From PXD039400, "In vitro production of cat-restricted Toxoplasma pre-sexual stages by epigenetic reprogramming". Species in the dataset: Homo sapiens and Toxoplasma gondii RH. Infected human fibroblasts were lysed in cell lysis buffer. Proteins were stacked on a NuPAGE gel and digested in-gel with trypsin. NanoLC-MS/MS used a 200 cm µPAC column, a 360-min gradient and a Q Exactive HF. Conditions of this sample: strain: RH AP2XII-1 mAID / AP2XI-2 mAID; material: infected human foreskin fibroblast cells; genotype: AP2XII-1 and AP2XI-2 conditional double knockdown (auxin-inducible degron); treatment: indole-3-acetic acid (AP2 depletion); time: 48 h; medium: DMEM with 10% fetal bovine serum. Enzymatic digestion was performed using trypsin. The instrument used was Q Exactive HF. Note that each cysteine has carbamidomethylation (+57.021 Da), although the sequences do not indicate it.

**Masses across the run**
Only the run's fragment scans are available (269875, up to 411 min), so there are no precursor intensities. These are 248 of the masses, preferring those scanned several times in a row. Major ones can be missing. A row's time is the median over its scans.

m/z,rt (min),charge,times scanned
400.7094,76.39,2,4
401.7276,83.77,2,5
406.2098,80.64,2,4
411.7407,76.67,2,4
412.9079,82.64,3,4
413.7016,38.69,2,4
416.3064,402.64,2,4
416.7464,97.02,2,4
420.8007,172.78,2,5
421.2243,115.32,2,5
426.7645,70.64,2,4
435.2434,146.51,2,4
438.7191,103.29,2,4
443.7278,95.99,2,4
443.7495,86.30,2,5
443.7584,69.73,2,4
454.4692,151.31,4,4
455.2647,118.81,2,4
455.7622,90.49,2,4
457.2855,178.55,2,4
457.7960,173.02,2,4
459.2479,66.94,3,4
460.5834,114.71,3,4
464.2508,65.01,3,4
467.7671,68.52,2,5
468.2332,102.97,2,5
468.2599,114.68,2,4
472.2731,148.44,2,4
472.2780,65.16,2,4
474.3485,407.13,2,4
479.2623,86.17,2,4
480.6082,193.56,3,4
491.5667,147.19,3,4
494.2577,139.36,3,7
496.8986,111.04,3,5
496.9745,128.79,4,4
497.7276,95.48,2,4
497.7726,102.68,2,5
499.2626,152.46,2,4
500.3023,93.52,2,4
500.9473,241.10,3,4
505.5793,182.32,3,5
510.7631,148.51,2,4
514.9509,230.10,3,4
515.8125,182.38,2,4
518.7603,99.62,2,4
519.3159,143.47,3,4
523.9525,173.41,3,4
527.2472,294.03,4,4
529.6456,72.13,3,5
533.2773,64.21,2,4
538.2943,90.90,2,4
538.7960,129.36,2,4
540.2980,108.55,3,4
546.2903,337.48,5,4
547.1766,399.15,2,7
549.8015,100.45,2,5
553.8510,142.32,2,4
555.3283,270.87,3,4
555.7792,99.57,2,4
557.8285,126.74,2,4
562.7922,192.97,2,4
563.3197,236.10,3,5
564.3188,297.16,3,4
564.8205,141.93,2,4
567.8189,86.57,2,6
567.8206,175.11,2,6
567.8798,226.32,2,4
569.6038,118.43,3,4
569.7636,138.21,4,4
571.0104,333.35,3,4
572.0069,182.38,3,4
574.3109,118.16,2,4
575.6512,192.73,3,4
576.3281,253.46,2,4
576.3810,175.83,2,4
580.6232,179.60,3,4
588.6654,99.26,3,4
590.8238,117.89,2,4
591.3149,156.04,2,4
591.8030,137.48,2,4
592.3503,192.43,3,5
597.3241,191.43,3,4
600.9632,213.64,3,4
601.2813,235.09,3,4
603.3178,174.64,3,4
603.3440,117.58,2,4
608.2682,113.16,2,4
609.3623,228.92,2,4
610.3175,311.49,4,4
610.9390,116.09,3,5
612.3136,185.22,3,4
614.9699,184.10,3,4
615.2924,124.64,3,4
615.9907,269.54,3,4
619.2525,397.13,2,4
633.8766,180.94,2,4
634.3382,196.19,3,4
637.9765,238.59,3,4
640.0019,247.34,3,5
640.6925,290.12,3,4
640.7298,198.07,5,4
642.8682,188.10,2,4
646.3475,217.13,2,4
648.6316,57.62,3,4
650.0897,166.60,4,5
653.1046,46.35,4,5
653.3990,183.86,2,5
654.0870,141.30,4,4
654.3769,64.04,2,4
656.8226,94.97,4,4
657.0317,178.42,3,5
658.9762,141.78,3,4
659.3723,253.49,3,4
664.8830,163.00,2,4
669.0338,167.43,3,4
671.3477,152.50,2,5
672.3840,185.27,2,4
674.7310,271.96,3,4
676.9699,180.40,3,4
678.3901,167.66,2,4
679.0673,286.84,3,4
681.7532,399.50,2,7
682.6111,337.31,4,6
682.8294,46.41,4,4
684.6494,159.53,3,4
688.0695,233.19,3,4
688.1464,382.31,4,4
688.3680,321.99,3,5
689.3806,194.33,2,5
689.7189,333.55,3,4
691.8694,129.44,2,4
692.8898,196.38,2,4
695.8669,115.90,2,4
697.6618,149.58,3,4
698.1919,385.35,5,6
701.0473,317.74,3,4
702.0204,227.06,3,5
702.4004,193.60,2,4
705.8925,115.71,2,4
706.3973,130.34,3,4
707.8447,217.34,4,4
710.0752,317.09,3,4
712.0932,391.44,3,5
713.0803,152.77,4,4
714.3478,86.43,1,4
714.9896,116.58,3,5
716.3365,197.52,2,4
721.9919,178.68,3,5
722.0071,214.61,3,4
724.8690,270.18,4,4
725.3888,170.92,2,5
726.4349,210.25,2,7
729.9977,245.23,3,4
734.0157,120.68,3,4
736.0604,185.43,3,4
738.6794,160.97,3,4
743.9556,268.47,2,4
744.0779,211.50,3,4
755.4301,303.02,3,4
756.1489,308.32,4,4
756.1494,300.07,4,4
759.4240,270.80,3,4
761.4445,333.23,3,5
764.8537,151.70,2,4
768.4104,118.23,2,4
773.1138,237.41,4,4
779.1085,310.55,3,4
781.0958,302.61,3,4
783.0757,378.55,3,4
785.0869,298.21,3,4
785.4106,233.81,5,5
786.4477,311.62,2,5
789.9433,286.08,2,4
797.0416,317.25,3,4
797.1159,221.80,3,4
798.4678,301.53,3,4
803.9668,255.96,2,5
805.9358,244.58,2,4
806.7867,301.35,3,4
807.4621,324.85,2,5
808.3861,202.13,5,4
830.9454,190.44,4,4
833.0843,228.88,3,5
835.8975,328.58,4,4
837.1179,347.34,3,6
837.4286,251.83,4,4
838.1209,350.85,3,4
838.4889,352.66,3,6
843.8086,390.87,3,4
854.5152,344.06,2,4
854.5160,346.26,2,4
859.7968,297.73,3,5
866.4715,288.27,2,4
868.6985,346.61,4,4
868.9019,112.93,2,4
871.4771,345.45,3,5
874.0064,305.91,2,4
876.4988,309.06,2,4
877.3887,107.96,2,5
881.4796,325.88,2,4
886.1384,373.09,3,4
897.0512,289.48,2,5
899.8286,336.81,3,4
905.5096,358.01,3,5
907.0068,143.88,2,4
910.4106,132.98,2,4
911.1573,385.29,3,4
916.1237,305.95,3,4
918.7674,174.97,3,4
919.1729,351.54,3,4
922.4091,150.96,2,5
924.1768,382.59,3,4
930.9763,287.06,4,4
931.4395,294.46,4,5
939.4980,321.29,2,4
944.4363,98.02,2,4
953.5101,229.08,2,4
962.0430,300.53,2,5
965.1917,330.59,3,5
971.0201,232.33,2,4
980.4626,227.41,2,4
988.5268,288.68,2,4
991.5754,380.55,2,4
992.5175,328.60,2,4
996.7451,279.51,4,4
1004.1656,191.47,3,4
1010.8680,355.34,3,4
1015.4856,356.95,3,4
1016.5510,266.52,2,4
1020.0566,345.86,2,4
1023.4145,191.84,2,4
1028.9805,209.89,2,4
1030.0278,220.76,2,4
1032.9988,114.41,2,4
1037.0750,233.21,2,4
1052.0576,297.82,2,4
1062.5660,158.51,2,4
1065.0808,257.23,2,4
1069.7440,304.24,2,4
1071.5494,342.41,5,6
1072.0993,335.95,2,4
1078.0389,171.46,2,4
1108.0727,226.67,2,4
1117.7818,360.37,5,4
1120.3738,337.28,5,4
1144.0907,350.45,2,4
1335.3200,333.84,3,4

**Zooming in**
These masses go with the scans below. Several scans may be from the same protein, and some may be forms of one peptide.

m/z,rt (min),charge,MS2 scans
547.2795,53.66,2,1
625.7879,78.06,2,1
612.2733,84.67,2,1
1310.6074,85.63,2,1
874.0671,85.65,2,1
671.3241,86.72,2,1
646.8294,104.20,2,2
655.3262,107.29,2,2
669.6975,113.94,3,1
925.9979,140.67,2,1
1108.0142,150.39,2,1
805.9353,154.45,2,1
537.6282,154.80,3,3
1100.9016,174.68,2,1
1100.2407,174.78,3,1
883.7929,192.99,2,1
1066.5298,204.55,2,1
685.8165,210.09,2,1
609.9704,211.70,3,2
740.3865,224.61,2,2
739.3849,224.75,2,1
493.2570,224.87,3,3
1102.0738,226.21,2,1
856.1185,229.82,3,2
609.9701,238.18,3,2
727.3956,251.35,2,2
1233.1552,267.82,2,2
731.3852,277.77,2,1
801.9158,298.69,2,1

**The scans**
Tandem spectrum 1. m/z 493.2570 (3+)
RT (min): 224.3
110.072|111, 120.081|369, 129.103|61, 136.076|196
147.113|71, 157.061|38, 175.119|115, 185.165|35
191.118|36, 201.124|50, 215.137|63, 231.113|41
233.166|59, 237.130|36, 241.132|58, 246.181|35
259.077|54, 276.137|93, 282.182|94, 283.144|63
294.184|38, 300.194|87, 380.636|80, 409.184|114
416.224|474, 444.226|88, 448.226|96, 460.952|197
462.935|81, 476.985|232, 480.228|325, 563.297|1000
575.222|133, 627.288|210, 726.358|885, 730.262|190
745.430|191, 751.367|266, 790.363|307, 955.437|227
Ranking:
#1 FQSVLIYFASM[+15.9949]R - 0.99
Assignments: 175.12 y1, 409.18 y3, 480.23 y4, 627.29 y5, 790.36 y6, 276.14 b2, 416.22 y4-CH4SO, 563.30 y5-CH4SO, 726.36 y6-CH4SO, 444.23 b4-H2O, 282.18 internal-SVL-H2O, 300.19 internal-SVL, 120.08 immonium F, 136.08 immonium Y

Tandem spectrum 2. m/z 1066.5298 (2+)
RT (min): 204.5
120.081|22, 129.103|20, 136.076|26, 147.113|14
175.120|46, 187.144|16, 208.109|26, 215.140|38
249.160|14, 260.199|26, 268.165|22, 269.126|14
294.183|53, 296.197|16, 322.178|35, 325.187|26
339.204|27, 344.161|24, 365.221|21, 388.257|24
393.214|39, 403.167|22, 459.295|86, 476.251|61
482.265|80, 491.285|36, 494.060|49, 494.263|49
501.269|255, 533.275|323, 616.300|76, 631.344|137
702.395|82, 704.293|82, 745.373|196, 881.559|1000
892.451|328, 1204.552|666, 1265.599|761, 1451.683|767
Ranking:
#1 QPIATGLWGCGVFNGDAQLK - 0.90
Assignments: 147.11 y1, 260.20 y2, 388.26 y3, 459.30 y4, 631.34 y6, 892.45 y8, 1265.60 y12, 1451.68 y13, 339.20 b3, 129.10 y1-H2O, 208.11 b2-H2O, 322.18 b3-NH3, 393.21 b4-NH3, 494.26 b5-NH3, 120.08 immonium F

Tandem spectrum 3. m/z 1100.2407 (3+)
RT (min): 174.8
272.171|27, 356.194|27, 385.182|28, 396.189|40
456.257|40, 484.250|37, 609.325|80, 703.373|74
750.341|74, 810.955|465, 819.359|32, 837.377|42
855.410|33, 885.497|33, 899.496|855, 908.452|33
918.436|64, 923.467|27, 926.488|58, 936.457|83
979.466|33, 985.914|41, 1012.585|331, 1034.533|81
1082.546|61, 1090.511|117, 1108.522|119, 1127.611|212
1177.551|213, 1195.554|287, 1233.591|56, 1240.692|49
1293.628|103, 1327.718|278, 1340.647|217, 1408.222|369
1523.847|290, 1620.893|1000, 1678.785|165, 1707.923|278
Ranking:
#1 AQGGAVPEASEVHSVTASPPVSLDIPVSSVAPSR - 0.90
Assignments: 703.37 y7, 899.50 y9, 1012.59 y10, 1127.61 y11, 1240.69 y12, 1327.72 y13, 1523.85 y15, 1620.89 y16, 810.96 y16++, 1707.92 y17, 1408.22 y28++, 385.18 b5, 484.25 b6, 1233.59 b13, 1678.79 b18, 979.47 b11-H2O, 456.26 a6, 609.33 internal-PPVSLD

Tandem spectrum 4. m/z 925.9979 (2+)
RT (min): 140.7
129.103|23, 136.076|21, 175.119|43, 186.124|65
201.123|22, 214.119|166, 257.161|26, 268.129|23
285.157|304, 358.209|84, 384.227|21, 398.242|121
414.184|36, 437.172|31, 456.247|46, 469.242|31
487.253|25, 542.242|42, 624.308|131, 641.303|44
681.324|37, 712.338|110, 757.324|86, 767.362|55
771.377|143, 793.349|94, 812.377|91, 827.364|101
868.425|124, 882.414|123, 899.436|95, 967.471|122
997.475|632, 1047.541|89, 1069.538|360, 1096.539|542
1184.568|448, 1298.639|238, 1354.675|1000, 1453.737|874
Ranking:
#1 NVAIVGIDAVQFHEPNK - 0.99
Assignments: 358.21 y3, 487.25 y4, 624.31 y5, 771.38 y6, 899.44 y7, 1069.54 y9, 1184.57 y10, 1354.68 y12, 1453.74 y13, 214.12 b2, 285.16 b3, 398.24 b4, 129.10 y1-H2O, 469.24 y4-H2O, 882.41 y7-NH3, 268.13 b3-NH3, 186.12 a2, 257.16 a3

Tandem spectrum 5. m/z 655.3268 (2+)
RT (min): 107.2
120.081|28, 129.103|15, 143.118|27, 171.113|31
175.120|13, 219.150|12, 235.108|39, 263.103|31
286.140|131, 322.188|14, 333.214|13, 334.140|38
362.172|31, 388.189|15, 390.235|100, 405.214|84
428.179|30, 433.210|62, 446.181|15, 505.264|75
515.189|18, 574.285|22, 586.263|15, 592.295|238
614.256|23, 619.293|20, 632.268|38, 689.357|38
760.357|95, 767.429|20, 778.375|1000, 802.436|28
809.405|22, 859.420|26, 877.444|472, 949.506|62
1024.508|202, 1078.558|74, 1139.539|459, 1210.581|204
Ranking:
#1 VADFVWSDGSVK - 0.99
Assignments: 333.21 y3, 390.24 y4, 505.26 y5, 592.30 y6, 778.38 y7, 877.44 y8, 1024.51 y9, 1139.54 y10, 1210.58 y11, 171.11 b2, 286.14 b3, 433.21 b4, 129.10 y1-H2O, 574.29 y6-H2O, 143.12 a2, 405.21 a4, 235.11 internal-DF-CO, 263.10 internal-DF, 334.14 internal-ADF, 362.17 internal-DFV, 120.08 immonium F

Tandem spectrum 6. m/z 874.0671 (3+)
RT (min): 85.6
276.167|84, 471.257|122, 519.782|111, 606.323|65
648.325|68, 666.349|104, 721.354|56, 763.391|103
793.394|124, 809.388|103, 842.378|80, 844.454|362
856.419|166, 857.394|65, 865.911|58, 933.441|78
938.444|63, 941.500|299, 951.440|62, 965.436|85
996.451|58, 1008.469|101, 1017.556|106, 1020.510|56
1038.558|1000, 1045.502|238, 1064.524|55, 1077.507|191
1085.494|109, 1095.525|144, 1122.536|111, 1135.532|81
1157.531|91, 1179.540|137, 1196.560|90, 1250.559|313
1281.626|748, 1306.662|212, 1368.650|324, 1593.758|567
Ranking:
#1 ADFSVDQESGETDAEPPPVVSADTR with an M+1 precursor - 0.60
#2 none of these - 0.40
Assignments: 276.17 y2, 648.33 y6, 844.45 y8, 941.50 y9, 471.26 y9++, 1038.56 y10, 519.78 y10++

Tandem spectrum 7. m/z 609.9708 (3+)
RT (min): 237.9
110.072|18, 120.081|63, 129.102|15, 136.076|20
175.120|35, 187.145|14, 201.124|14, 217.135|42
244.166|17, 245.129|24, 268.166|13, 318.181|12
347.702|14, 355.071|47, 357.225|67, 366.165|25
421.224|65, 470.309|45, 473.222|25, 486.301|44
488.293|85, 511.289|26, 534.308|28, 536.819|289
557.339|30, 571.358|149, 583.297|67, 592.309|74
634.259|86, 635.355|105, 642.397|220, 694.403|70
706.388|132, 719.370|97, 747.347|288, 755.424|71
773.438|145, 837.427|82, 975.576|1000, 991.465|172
Ranking:
#1 FFSHDLPFMATLVM[+15.9949]R - 0.99
Assignments: 175.12 y1, 421.22 y3, 534.31 y4, 635.36 y5, 318.18 y5++, 706.39 y6, 837.43 y7, 634.26 b5, 747.35 b6, 991.47 b8, 357.23 y3-CH4SO, 470.31 y4-CH4SO, 571.36 y5-CH4SO, 642.40 y6-CH4SO, 773.44 y7-CH4SO, 110.07 immonium H, 120.08 immonium F

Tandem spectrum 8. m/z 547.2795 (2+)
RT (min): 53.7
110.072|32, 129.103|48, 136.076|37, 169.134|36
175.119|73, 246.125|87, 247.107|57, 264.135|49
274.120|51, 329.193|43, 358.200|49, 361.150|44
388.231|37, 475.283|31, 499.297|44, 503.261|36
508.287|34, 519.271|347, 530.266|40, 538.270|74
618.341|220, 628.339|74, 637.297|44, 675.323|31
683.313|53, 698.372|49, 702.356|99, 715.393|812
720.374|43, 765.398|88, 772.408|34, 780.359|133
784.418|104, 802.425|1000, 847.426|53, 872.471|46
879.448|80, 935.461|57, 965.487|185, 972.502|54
Ranking:
#1 QYSPVMVNR - 0.99
Assignments: 175.12 y1, 388.23 y3, 519.27 y4, 618.34 y5, 715.39 y6, 358.20 y6++, 802.43 y7, 965.49 y8, 698.37 y6-NH3, 784.42 y7-H2O, 274.12 b2-H2O, 361.15 b3-H2O, 264.14 a2, 538.27 prec-H2O++, 136.08 immonium Y

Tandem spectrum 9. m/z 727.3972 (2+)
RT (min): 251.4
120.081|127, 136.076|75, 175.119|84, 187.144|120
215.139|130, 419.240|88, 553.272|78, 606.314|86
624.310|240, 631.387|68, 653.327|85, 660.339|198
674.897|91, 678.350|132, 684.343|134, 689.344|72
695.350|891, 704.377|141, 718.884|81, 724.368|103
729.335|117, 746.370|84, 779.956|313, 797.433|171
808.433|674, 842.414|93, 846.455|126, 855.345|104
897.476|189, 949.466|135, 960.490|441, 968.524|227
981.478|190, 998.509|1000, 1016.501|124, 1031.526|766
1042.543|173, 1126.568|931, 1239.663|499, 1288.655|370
Ranking:
#1 TLIQW[+3.9949]LAASYAGR - 0.90
Assignments: 175.12 y1, 553.27 y5, 624.31 y6, 695.35 y7, 808.43 y8, 998.51 y9, 1126.57 y10, 1239.66 y11, 215.14 b2, 981.48 y9-NH3, 187.14 a2, 718.88 prec-NH3++, 136.08 immonium Y

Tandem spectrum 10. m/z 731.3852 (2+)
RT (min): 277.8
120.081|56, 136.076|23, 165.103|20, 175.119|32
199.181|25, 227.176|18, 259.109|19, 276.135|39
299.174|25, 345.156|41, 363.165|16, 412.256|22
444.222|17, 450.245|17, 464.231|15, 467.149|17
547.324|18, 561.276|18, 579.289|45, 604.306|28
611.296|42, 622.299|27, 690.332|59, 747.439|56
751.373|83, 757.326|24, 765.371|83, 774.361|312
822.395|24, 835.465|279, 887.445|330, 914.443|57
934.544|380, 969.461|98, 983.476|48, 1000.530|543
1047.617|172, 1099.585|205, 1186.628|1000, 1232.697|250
Compared with scan 1, this peptide measures about 15.99 Da lighter. The peaks in common include that scan's b2 and y1. Moved by the same mass: that scan's y4 to 464.23, y5 to 611.30, y6 to 774.36.
Ranking:
#1 FQSVLIYFASMR - 0.99
Assignments: 175.12 y1, 464.23 y4, 611.30 y5, 774.36 y6, 887.45 y7, 444.22 y7++, 1000.53 y8, 1099.59 y9, 1186.63 y10, 276.14 b2, 363.17 b3, 757.33 y6-NH3, 259.11 b2-NH3, 345.16 b3-H2O, 199.18 internal-LI-CO, 227.18 internal-LI, 120.08 immonium F, 136.08 immonium Y

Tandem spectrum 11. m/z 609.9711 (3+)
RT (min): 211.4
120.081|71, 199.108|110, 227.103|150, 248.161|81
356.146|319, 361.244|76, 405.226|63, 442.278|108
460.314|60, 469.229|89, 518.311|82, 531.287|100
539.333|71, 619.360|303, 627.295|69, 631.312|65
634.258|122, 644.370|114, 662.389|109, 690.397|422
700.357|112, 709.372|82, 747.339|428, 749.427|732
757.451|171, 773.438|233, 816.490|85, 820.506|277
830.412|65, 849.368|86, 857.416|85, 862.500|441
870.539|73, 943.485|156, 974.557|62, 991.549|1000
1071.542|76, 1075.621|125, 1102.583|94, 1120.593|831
Ranking:
#1 FFSHDLPFM[+15.9949]ATLVMR - 0.90
Assignments: 405.23 y3, 518.31 y4, 619.36 y5, 690.40 y6, 634.26 b5, 747.34 b6, 120.08 immonium F

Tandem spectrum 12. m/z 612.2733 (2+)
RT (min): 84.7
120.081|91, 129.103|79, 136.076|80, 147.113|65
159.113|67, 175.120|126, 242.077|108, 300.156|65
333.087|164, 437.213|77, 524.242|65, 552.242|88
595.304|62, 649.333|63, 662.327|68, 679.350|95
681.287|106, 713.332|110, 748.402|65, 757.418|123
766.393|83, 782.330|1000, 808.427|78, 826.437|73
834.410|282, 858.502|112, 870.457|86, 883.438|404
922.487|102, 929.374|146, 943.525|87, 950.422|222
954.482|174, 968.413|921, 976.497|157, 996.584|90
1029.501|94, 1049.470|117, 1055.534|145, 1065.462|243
Ranking:
#1 ASPWTEDFDR - 0.99
Assignments: 175.12 y1, 437.21 y3, 552.24 y4, 681.29 y5, 782.33 y6, 968.41 y7, 1065.46 y8, 120.08 immonium F

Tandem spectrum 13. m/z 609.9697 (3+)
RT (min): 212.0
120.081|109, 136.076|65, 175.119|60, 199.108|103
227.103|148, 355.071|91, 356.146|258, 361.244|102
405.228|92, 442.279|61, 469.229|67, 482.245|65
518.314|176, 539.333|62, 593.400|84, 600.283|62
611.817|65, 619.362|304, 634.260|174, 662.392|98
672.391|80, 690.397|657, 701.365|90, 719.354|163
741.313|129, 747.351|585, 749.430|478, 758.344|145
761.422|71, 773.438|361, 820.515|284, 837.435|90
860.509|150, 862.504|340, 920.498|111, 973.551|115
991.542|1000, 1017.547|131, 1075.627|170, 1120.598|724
Same precursor as scan 7, but 26 min earlier. A modification may sit on another residue here, which would move the fragments between the two sites. The peaks in common include that scan's b5, b6, y1 and y7.
Ranking:
#1 FFSHDLPFM[+15.9949]ATLVMR - 0.99
Assignments: 175.12 y1, 405.23 y3, 518.31 y4, 619.36 y5, 690.40 y6, 837.44 y7, 634.26 b5, 747.35 b6, 672.39 y6-H2O, 773.44 y7-CH4SO, 719.35 a6, 120.08 immonium F

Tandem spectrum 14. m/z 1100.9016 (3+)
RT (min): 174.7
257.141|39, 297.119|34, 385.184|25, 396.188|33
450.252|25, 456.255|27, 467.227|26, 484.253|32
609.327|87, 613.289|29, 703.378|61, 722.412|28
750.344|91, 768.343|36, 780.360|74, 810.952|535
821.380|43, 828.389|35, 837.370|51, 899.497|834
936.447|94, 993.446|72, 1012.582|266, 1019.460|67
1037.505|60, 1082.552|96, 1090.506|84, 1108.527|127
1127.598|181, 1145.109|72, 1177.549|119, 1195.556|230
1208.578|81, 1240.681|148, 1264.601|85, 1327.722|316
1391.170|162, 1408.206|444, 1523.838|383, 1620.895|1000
Ranking:
#1 AQGGAVPEASEVHSVTASPPVSLDIPVSSVAPSR with an M+2 precursor - 0.90
Assignments: 703.38 y7, 899.50 y9, 450.25 y9++, 1012.58 y10, 1127.60 y11, 1240.68 y12, 1327.72 y13, 1523.84 y15, 1620.90 y16, 810.95 y16++, 1408.21 y28++, 385.18 b5, 484.25 b6, 297.12 b4-NH3, 467.23 b6-NH3, 456.26 a6, 609.33 internal-PPVSLD

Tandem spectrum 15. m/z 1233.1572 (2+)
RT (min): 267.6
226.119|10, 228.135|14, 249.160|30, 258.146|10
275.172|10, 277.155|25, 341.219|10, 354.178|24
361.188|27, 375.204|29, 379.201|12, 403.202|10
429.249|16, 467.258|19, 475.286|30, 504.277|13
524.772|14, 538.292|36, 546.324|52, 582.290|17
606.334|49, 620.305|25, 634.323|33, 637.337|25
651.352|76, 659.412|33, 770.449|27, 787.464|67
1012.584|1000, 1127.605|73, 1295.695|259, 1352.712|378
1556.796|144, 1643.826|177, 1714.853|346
Ranking:
#1 YILNFVASGFGPADPQQLASLQK with an M+1 precursor - 0.99
Assignments: 275.17 y2, 475.29 y4, 546.32 y5, 659.41 y6, 787.46 y7, 1012.58 y9, 1127.61 y10, 1295.70 y12, 1352.71 y13, 1556.80 y15, 1643.83 y16, 1714.85 y17, 277.16 b2, 504.28 b4, 651.35 b5, 258.15 y2-NH3, 770.45 y7-NH3, 634.32 b5-NH3, 249.16 a2, 226.12 internal-PQ, 228.14 internal-LN, 341.22 internal-ILN, 354.18 internal-PQQ, 361.19 internal-NFV, 375.20 internal-LNF, 467.26 internal-PQQL

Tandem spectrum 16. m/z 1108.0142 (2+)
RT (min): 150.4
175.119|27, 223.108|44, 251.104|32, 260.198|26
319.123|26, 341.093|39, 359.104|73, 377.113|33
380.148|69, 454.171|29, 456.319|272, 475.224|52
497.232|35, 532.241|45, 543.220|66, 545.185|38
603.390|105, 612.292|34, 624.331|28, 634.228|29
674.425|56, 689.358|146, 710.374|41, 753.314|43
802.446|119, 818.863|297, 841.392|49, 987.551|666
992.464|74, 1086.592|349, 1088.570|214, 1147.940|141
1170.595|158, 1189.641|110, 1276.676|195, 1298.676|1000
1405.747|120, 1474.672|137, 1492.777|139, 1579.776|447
Ranking:
#1 ESCWASSESTTPSEAFPVLK with an M+2 precursor - 0.99
Assignments: 260.20 y2, 456.32 y4, 603.39 y5, 674.43 y6, 987.55 y9, 1189.64 y11, 1276.68 y12, 1492.78 y14, 1579.78 y15, 377.11 b3, 634.23 b5, 359.10 b3-H2O, 545.19 b4-H2O, 532.24 internal-PSEAF

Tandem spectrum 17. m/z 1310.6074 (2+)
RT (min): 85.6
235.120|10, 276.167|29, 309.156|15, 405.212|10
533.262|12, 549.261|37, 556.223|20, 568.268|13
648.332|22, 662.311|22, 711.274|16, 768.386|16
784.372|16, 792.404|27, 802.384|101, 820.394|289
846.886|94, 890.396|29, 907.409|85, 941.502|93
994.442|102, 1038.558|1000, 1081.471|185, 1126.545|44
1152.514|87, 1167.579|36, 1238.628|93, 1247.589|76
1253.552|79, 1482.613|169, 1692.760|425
Ranking:
#1 ADFSVDQESGETDAEPPPVVSADTR with an M+1 precursor - 0.90
Assignments: 276.17 y2, 549.26 y5, 648.33 y6, 941.50 y9, 1038.56 y10, 1167.58 y11, 1238.63 y12

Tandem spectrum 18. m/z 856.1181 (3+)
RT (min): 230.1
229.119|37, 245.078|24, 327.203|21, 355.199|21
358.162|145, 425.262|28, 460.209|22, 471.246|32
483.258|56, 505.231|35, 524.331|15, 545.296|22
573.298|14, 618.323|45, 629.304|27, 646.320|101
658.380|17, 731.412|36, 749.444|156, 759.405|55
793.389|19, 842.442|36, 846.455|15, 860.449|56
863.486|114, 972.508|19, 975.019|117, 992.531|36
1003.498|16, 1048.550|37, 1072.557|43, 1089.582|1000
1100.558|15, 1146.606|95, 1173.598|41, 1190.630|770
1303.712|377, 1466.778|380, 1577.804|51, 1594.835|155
Ranking:
#1 IDELFPSGLQYITPENPQVHLR - 0.99
Assignments: 425.26 y3, 524.33 y4, 749.44 y6, 863.49 y7, 992.53 y8, 1089.58 y9, 545.30 y9++, 1190.63 y10, 1303.71 y11, 1466.78 y12, 1594.84 y13, 975.02 y17++, 1048.55 y18++, 229.12 b2, 358.16 b3, 471.25 b4, 972.51 b9, 1100.56 b10, 846.46 y7-NH3, 1072.56 y9-NH3, 1173.60 y10-NH3, 1577.80 y13-NH3, 245.08 internal-DE, 355.20 internal-PSGL, 483.26 internal-PSGLQ, 505.23 internal-DELF, 646.32 internal-PSGLQY

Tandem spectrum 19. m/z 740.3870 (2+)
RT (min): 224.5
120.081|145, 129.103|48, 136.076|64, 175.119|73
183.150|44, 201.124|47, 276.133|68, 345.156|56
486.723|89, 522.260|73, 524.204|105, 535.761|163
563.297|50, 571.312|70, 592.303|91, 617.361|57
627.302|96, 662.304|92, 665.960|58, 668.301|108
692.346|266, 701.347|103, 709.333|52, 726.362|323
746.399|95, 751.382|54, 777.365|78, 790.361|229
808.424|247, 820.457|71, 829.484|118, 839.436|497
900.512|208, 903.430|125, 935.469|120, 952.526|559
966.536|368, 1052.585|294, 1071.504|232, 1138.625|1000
Ranking:
#1 FQSVLIYFASM[+15.9949]R with an M+2 precursor - 0.70
#2 none of these - 0.30
Assignments: 175.12 y1, 627.30 y5, 790.36 y6, 903.43 y7, 276.13 b2, 563.30 y5-CH4SO, 726.36 y6-CH4SO, 952.53 y8-CH4SO, 1138.63 y10-CH4SO, 345.16 b3-H2O, 120.08 immonium F, 136.08 immonium Y

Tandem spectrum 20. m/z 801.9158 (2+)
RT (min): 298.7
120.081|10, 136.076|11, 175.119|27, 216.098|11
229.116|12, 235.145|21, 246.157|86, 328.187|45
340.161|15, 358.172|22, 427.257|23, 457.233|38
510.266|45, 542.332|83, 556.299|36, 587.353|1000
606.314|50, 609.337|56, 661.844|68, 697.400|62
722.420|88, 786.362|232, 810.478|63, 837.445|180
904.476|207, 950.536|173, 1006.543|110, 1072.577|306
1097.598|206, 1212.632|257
Ranking:
#1 YVQDFLDIVSTFR - 0.99
Assignments: 175.12 y1, 510.27 y4, 609.34 y5, 722.42 y6, 837.45 y7, 950.54 y8, 1097.60 y9, 1212.63 y10, 661.84 y11-H2O++, 235.15 a2, 328.19 internal-DIV, 120.08 immonium F, 136.08 immonium Y

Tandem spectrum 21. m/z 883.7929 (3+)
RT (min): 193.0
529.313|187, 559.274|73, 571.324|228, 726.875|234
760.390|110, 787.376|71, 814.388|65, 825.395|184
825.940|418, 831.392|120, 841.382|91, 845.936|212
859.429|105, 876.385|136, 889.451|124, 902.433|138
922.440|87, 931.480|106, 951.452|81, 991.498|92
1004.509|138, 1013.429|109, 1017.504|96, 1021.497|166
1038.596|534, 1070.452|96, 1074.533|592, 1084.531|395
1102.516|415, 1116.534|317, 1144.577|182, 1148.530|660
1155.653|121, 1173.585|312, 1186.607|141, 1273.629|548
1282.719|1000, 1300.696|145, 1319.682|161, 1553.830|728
Ranking:
#1 RLDSPSMTQTGVVTVGQEALCQLR with an M+3 precursor - 0.90
Assignments: 889.45 y7, 1017.50 y8, 1074.53 y9, 1173.59 y10, 787.38 b7, 559.27 b10++, 1273.63 b12

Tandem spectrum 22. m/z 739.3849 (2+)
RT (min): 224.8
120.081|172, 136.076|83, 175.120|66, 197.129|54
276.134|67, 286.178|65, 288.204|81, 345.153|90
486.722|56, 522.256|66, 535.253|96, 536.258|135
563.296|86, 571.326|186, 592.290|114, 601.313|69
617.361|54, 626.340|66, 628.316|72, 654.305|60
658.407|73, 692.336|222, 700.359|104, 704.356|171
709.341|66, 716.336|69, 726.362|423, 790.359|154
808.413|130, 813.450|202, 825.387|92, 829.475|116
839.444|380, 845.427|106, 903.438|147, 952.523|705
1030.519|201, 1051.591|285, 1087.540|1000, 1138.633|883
The same neutral mass as scan 1, at another charge and at about the same time. The peaks in common include scan 1's b2, y1 and y6.
Ranking:
#1 FQSVLIYFASM[+15.9949]R - 0.90
Assignments: 175.12 y1, 790.36 y6, 903.44 y7, 276.13 b2, 563.30 y5-CH4SO, 726.36 y6-CH4SO, 839.44 y7-CH4SO, 952.52 y8-CH4SO, 1051.59 y9-CH4SO, 1138.63 y10-CH4SO, 345.15 b3-H2O, 120.08 immonium F, 136.08 immonium Y

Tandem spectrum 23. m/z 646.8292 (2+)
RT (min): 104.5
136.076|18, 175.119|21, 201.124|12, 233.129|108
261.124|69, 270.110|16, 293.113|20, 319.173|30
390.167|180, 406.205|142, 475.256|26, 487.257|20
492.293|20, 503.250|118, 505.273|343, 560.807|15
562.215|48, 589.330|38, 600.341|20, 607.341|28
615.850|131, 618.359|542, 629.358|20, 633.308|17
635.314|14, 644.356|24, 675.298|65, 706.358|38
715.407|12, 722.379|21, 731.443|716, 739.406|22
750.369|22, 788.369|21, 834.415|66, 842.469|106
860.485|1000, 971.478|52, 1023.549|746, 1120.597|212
Ranking:
#1 GDPYELIVSGSR - 0.99
Assignments: 175.12 y1, 319.17 y3, 406.21 y4, 505.27 y5, 618.36 y6, 731.44 y7, 860.49 y8, 1023.55 y9, 1120.60 y10, 560.81 y10++, 270.11 b3, 562.22 b5, 675.30 b6, 842.47 y8-H2O, 233.13 internal-PY-CO, 261.12 internal-PY, 293.11 internal-YE, 390.17 internal-PYE, 503.25 internal-PYEL, 715.41 internal-PYELIV, 136.08 immonium Y

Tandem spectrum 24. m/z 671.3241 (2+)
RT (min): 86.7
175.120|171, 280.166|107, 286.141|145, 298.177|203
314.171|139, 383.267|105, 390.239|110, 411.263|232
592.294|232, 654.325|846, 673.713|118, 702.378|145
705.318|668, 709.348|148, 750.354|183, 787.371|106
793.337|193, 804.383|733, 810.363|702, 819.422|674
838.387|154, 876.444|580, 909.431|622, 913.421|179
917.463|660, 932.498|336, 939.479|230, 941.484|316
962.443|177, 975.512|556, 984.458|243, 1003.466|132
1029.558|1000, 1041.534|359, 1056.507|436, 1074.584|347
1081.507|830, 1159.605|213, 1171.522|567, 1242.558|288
Against scan 5, this peptide measures about 31.99 Da heavier. Shared peaks include scan 5's b3, y4 and y6. Moved by the same mass: scan 5's y7 to 810.36, y8 to 909.43, y9 to 1056.51, y10 to 1171.52, y11 to 1242.56.
Ranking:
#1 VADFVW[+31.9898]SDGSVK - 0.90
Assignments: 390.24 y4, 592.29 y6, 810.36 y7, 909.43 y8, 1056.51 y9, 1171.52 y10, 1242.56 y11, 286.14 b3, 750.35 b6, 793.34 y7-NH3

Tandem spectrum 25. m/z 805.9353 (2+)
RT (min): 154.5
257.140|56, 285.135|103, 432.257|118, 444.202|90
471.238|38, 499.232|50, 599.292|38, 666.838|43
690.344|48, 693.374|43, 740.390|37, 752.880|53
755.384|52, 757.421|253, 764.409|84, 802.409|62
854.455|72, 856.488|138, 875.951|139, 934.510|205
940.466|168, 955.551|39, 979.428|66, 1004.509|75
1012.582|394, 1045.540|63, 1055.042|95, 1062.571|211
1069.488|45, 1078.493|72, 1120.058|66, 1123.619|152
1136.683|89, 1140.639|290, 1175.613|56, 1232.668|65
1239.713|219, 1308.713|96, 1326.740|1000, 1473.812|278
Ranking:
#1 HFSVQGVVPLDSLGR - 0.99
Assignments: 432.26 y4, 757.42 y7, 856.49 y8, 955.55 y9, 1012.58 y10, 1140.64 y11, 1239.71 y12, 1326.74 y13, 1473.81 y14, 285.14 b2, 471.24 b4, 599.29 b5, 755.38 b7, 854.46 b8, 740.39 y7-NH3, 1123.62 y11-NH3, 1308.71 y13-H2O, 257.14 a2

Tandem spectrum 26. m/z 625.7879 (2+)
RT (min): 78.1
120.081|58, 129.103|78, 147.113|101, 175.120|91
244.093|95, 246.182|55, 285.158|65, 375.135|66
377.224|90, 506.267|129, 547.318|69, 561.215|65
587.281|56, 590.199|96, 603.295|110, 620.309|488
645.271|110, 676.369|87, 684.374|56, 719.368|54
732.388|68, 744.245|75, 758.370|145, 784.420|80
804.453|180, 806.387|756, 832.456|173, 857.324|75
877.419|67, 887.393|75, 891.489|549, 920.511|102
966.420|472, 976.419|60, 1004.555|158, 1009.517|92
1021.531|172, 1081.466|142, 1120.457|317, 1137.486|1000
Ranking:
#1 LGNCWNEMVK - 0.99
Assignments: 147.11 y1, 246.18 y2, 377.22 y3, 506.27 y4, 620.31 y5, 806.39 y6, 966.42 y7, 1137.49 y9, 285.16 b3, 129.10 y1-H2O, 1120.46 y9-NH3, 857.32 b7-NH3, 244.09 internal-NE, 375.14 internal-NEM, 561.22 internal-WNEM

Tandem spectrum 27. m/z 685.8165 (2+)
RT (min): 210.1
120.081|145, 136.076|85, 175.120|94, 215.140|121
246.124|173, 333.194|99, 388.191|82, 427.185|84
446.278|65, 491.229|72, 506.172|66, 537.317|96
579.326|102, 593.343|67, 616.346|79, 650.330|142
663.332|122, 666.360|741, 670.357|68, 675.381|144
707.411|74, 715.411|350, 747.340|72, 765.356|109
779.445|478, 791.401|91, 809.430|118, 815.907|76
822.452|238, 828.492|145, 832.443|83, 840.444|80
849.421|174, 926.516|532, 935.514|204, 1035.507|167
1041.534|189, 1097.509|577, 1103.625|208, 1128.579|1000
Ranking:
#1 SWCDFTQIWK - 0.99
Assignments: 333.19 y2, 446.28 y3, 675.38 y5, 822.45 y6, 1097.51 y8, 246.12 a2, 120.08 immonium F
Further peaks fit a co-eluting peptide: ELSDFISYLQR/2 at m/z 685.85, with 175.12 y1, 579.33 y4, 666.36 y5, 779.45 y6, 926.52 y7, 1041.53 y8

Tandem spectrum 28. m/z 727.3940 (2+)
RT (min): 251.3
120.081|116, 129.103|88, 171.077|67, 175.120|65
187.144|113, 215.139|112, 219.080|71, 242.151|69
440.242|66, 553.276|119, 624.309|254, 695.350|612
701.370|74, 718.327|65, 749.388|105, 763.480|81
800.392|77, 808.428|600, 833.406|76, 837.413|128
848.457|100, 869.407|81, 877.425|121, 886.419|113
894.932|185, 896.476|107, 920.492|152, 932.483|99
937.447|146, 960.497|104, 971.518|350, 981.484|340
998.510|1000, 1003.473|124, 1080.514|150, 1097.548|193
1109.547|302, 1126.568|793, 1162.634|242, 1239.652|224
Same precursor as scan 9 and at about the same time. Shared peaks include that scan's y1, y5, y6, y7, y8, y9, y10 and y11.
Ranking:
#1 TLIQW[+3.9949]LAASYAGR - 0.90
Assignments: 175.12 y1, 553.28 y5, 624.31 y6, 695.35 y7, 808.43 y8, 998.51 y9, 1126.57 y10, 1239.65 y11, 215.14 b2, 981.48 y9-NH3, 1109.55 y10-NH3, 971.52 b9-NH3, 187.14 a2, 242.15 internal-IQ

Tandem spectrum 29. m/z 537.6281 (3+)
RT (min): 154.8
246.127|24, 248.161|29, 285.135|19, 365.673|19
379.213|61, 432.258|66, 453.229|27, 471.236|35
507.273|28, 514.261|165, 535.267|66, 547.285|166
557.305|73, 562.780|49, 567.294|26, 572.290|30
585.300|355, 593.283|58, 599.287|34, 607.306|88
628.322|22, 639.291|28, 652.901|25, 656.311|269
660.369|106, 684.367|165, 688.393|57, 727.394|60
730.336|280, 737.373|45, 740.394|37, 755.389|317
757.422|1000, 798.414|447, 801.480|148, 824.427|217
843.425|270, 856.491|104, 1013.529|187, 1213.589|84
Same neutral mass as scan 25, at another charge and at about the same time. Shared peaks include that scan's b2, b4, b7, y4, y7 and y8.
Ranking:
#1 HFSVQGVVPLDSLGR - 0.99
Assignments: 432.26 y4, 547.29 y5, 660.37 y6, 757.42 y7, 379.21 y7++, 856.49 y8, 285.14 b2, 471.24 b4, 656.31 b6, 755.39 b7, 740.39 y7-NH3, 453.23 b4-H2O, 639.29 b6-NH3, 737.37 b7-H2O, 628.32 a6, 727.39 a7

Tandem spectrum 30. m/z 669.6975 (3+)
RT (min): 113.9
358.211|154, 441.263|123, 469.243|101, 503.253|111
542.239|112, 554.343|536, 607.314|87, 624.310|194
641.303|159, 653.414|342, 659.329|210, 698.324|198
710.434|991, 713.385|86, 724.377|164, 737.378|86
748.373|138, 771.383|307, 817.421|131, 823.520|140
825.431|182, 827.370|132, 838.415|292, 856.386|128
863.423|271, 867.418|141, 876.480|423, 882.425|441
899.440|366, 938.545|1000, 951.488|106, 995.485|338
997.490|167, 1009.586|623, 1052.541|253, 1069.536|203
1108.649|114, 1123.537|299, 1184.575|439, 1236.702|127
Relative to scan 4, this peptide measures about 156.09 Da heavier. The peaks in common include that scan's y3, y5, y6, y7, y9 and y10. Shifted by that mass: that scan's b4 to 554.34 (b5 here).
Ranking:
#1 RNVAIVGIDAVQFHEPNK - 0.99
Assignments: 358.21 y3, 624.31 y5, 771.38 y6, 899.44 y7, 1069.54 y9, 1184.58 y10, 441.26 b4, 554.34 b5, 653.41 b6, 710.43 b7, 823.52 b8, 938.55 b9, 1009.59 b10, 1108.65 b11, 1236.70 b12, 825.43 b15++, 469.24 y4-H2O, 882.43 y7-NH3, 542.24 internal-QFHE

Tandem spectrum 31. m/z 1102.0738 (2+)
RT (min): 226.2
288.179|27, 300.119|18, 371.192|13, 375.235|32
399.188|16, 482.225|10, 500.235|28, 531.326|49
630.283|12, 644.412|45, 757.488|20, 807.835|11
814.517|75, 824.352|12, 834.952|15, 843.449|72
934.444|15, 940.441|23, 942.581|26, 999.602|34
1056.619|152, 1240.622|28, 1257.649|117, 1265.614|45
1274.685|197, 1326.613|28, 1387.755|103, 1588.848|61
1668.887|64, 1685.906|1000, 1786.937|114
Ranking:
#1 ETSVTPSNLW[+31.9898]GGQGLLGVSIR - 0.90
Assignments: 375.24 y3, 531.33 y5, 644.41 y6, 757.49 y7, 814.52 y8, 942.58 y9, 999.60 y10, 1056.62 y11, 1274.69 y12, 1387.76 y13, 1588.85 y15, 1685.91 y16, 843.45 y16++, 1786.94 y17, 1257.65 y12-NH3, 1668.89 y16-NH3, 834.95 y16-NH3++, 300.12 b3-H2O, 399.19 b4-H2O, 500.24 b5-H2O

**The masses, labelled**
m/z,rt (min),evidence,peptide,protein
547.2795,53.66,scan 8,QYSPVMVNR,poly(ADP-ribose) glycohydrolase (A0A7J6K6U7)
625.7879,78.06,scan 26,LGNCWNEMVK,poly(ADP-ribose) glycohydrolase (A0A7J6K6U7)
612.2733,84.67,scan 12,ASPWTEDFDR,Uncharacterized protein (A0A0F7V2R9)
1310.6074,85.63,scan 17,ADFSVDQESGETDAEPPPVVSADTR with an M+1 precursor,Uncharacterized protein (A0A0F7V2R9)
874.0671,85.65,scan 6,ADFSVDQESGETDAEPPPVVSADTR with an M+1 precursor (uncertain),"Uncharacterized protein (A0A0F7V2R9), if the peptide is right"
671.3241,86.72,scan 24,VADFVW[+31.9898]SDGSVK,poly(ADP-ribose) glycohydrolase (A0A7J6K6U7)
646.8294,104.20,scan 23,GDPYELIVSGSR,poly(ADP-ribose) glycohydrolase (A0A7J6K6U7)
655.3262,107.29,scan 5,VADFVWSDGSVK,poly(ADP-ribose) glycohydrolase (A0A7J6K6U7)
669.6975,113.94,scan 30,RNVAIVGIDAVQFHEPNK,poly(ADP-ribose) glycohydrolase (A0A7J6K6U7)
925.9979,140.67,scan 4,NVAIVGIDAVQFHEPNK,poly(ADP-ribose) glycohydrolase (A0A7J6K6U7)
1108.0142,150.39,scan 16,ESCWASSESTTPSEAFPVLK with an M+2 precursor,Uncharacterized protein (A0A0F7V2R9)
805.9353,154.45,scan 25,HFSVQGVVPLDSLGR,poly(ADP-ribose) glycohydrolase (A0A7J6K6U7)
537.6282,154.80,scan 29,HFSVQGVVPLDSLGR,poly(ADP-ribose) glycohydrolase (A0A7J6K6U7)
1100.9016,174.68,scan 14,AQGGAVPEASEVHSVTASPPVSLDIPVSSVAPSR with an M+2 precursor,Uncharacterized protein (A0A0F7V2R9)
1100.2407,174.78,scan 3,AQGGAVPEASEVHSVTASPPVSLDIPVSSVAPSR,Uncharacterized protein (A0A0F7V2R9)
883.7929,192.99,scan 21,RLDSPSMTQTGVVTVGQEALCQLR with an M+3 precursor,Uncharacterized protein (A0A0F7V2R9)
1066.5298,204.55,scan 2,QPIATGLWGCGVFNGDAQLK,poly(ADP-ribose) glycohydrolase (A0A7J6K6U7)
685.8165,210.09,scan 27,SWCDFTQIWK,Uncharacterized protein (A0A0F7V2R9)
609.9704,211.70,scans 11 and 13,FFSHDLPFM[+15.9949]ATLVMR,poly(ADP-ribose) glycohydrolase (A0A7J6K6U7)
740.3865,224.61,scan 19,FQSVLIYFASM[+15.9949]R with an M+2 precursor (uncertain),"poly(ADP-ribose) glycohydrolase (A0A7J6K6U7), if the peptide is right"
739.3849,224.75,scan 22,FQSVLIYFASM[+15.9949]R,poly(ADP-ribose) glycohydrolase (A0A7J6K6U7)
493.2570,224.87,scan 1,FQSVLIYFASM[+15.9949]R,poly(ADP-ribose) glycohydrolase (A0A7J6K6U7)
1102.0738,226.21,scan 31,ETSVTPSNLW[+31.9898]GGQGLLGVSIR,GORASP2
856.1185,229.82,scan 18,IDELFPSGLQYITPENPQVHLR,poly(ADP-ribose) glycohydrolase (A0A7J6K6U7)
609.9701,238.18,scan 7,FFSHDLPFMATLVM[+15.9949]R,poly(ADP-ribose) glycohydrolase (A0A7J6K6U7)
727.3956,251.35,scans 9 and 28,TLIQW[+3.9949]LAASYAGR,poly(ADP-ribose) glycohydrolase (A0A7J6K6U7)
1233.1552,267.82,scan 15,YILNFVASGFGPADPQQLASLQK with an M+1 precursor,poly(ADP-ribose) glycohydrolase (A0A7J6K6U7)
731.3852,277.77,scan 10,FQSVLIYFASMR,poly(ADP-ribose) glycohydrolase (A0A7J6K6U7)
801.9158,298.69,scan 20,YVQDFLDIVSTFR,Uncharacterized protein (A0A0F7V2R9)

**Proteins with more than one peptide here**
- Scans 1, 2, 4, 5, 7, 8, 9, 10, 11, 13, 15, 18, 22, 23, 24, 25, 26, 28, 29 and 30: 13 peptides of poly(ADP-ribose) glycohydrolase (TGRH88_033050, A0A7J6K6U7, Toxoplasma gondii). These scans cover residues 62-84, 117-153, 205-216, 219-228, 268-279, 398-439 and 450-494 of its 553 residues. Scan 19 may belong here too.
- Scans 3, 12, 14, 16, 17, 20, 21 and 27: 7 peptides of Uncharacterized protein (BN1205_074460, A0A0F7V2R9, Toxoplasma gondii). These scans cover residues 82-115, 292-311, 396-405, 589-598, 732-744, 809-833 and 1001-1024 of its 1034 residues. Scan 6 may belong here too.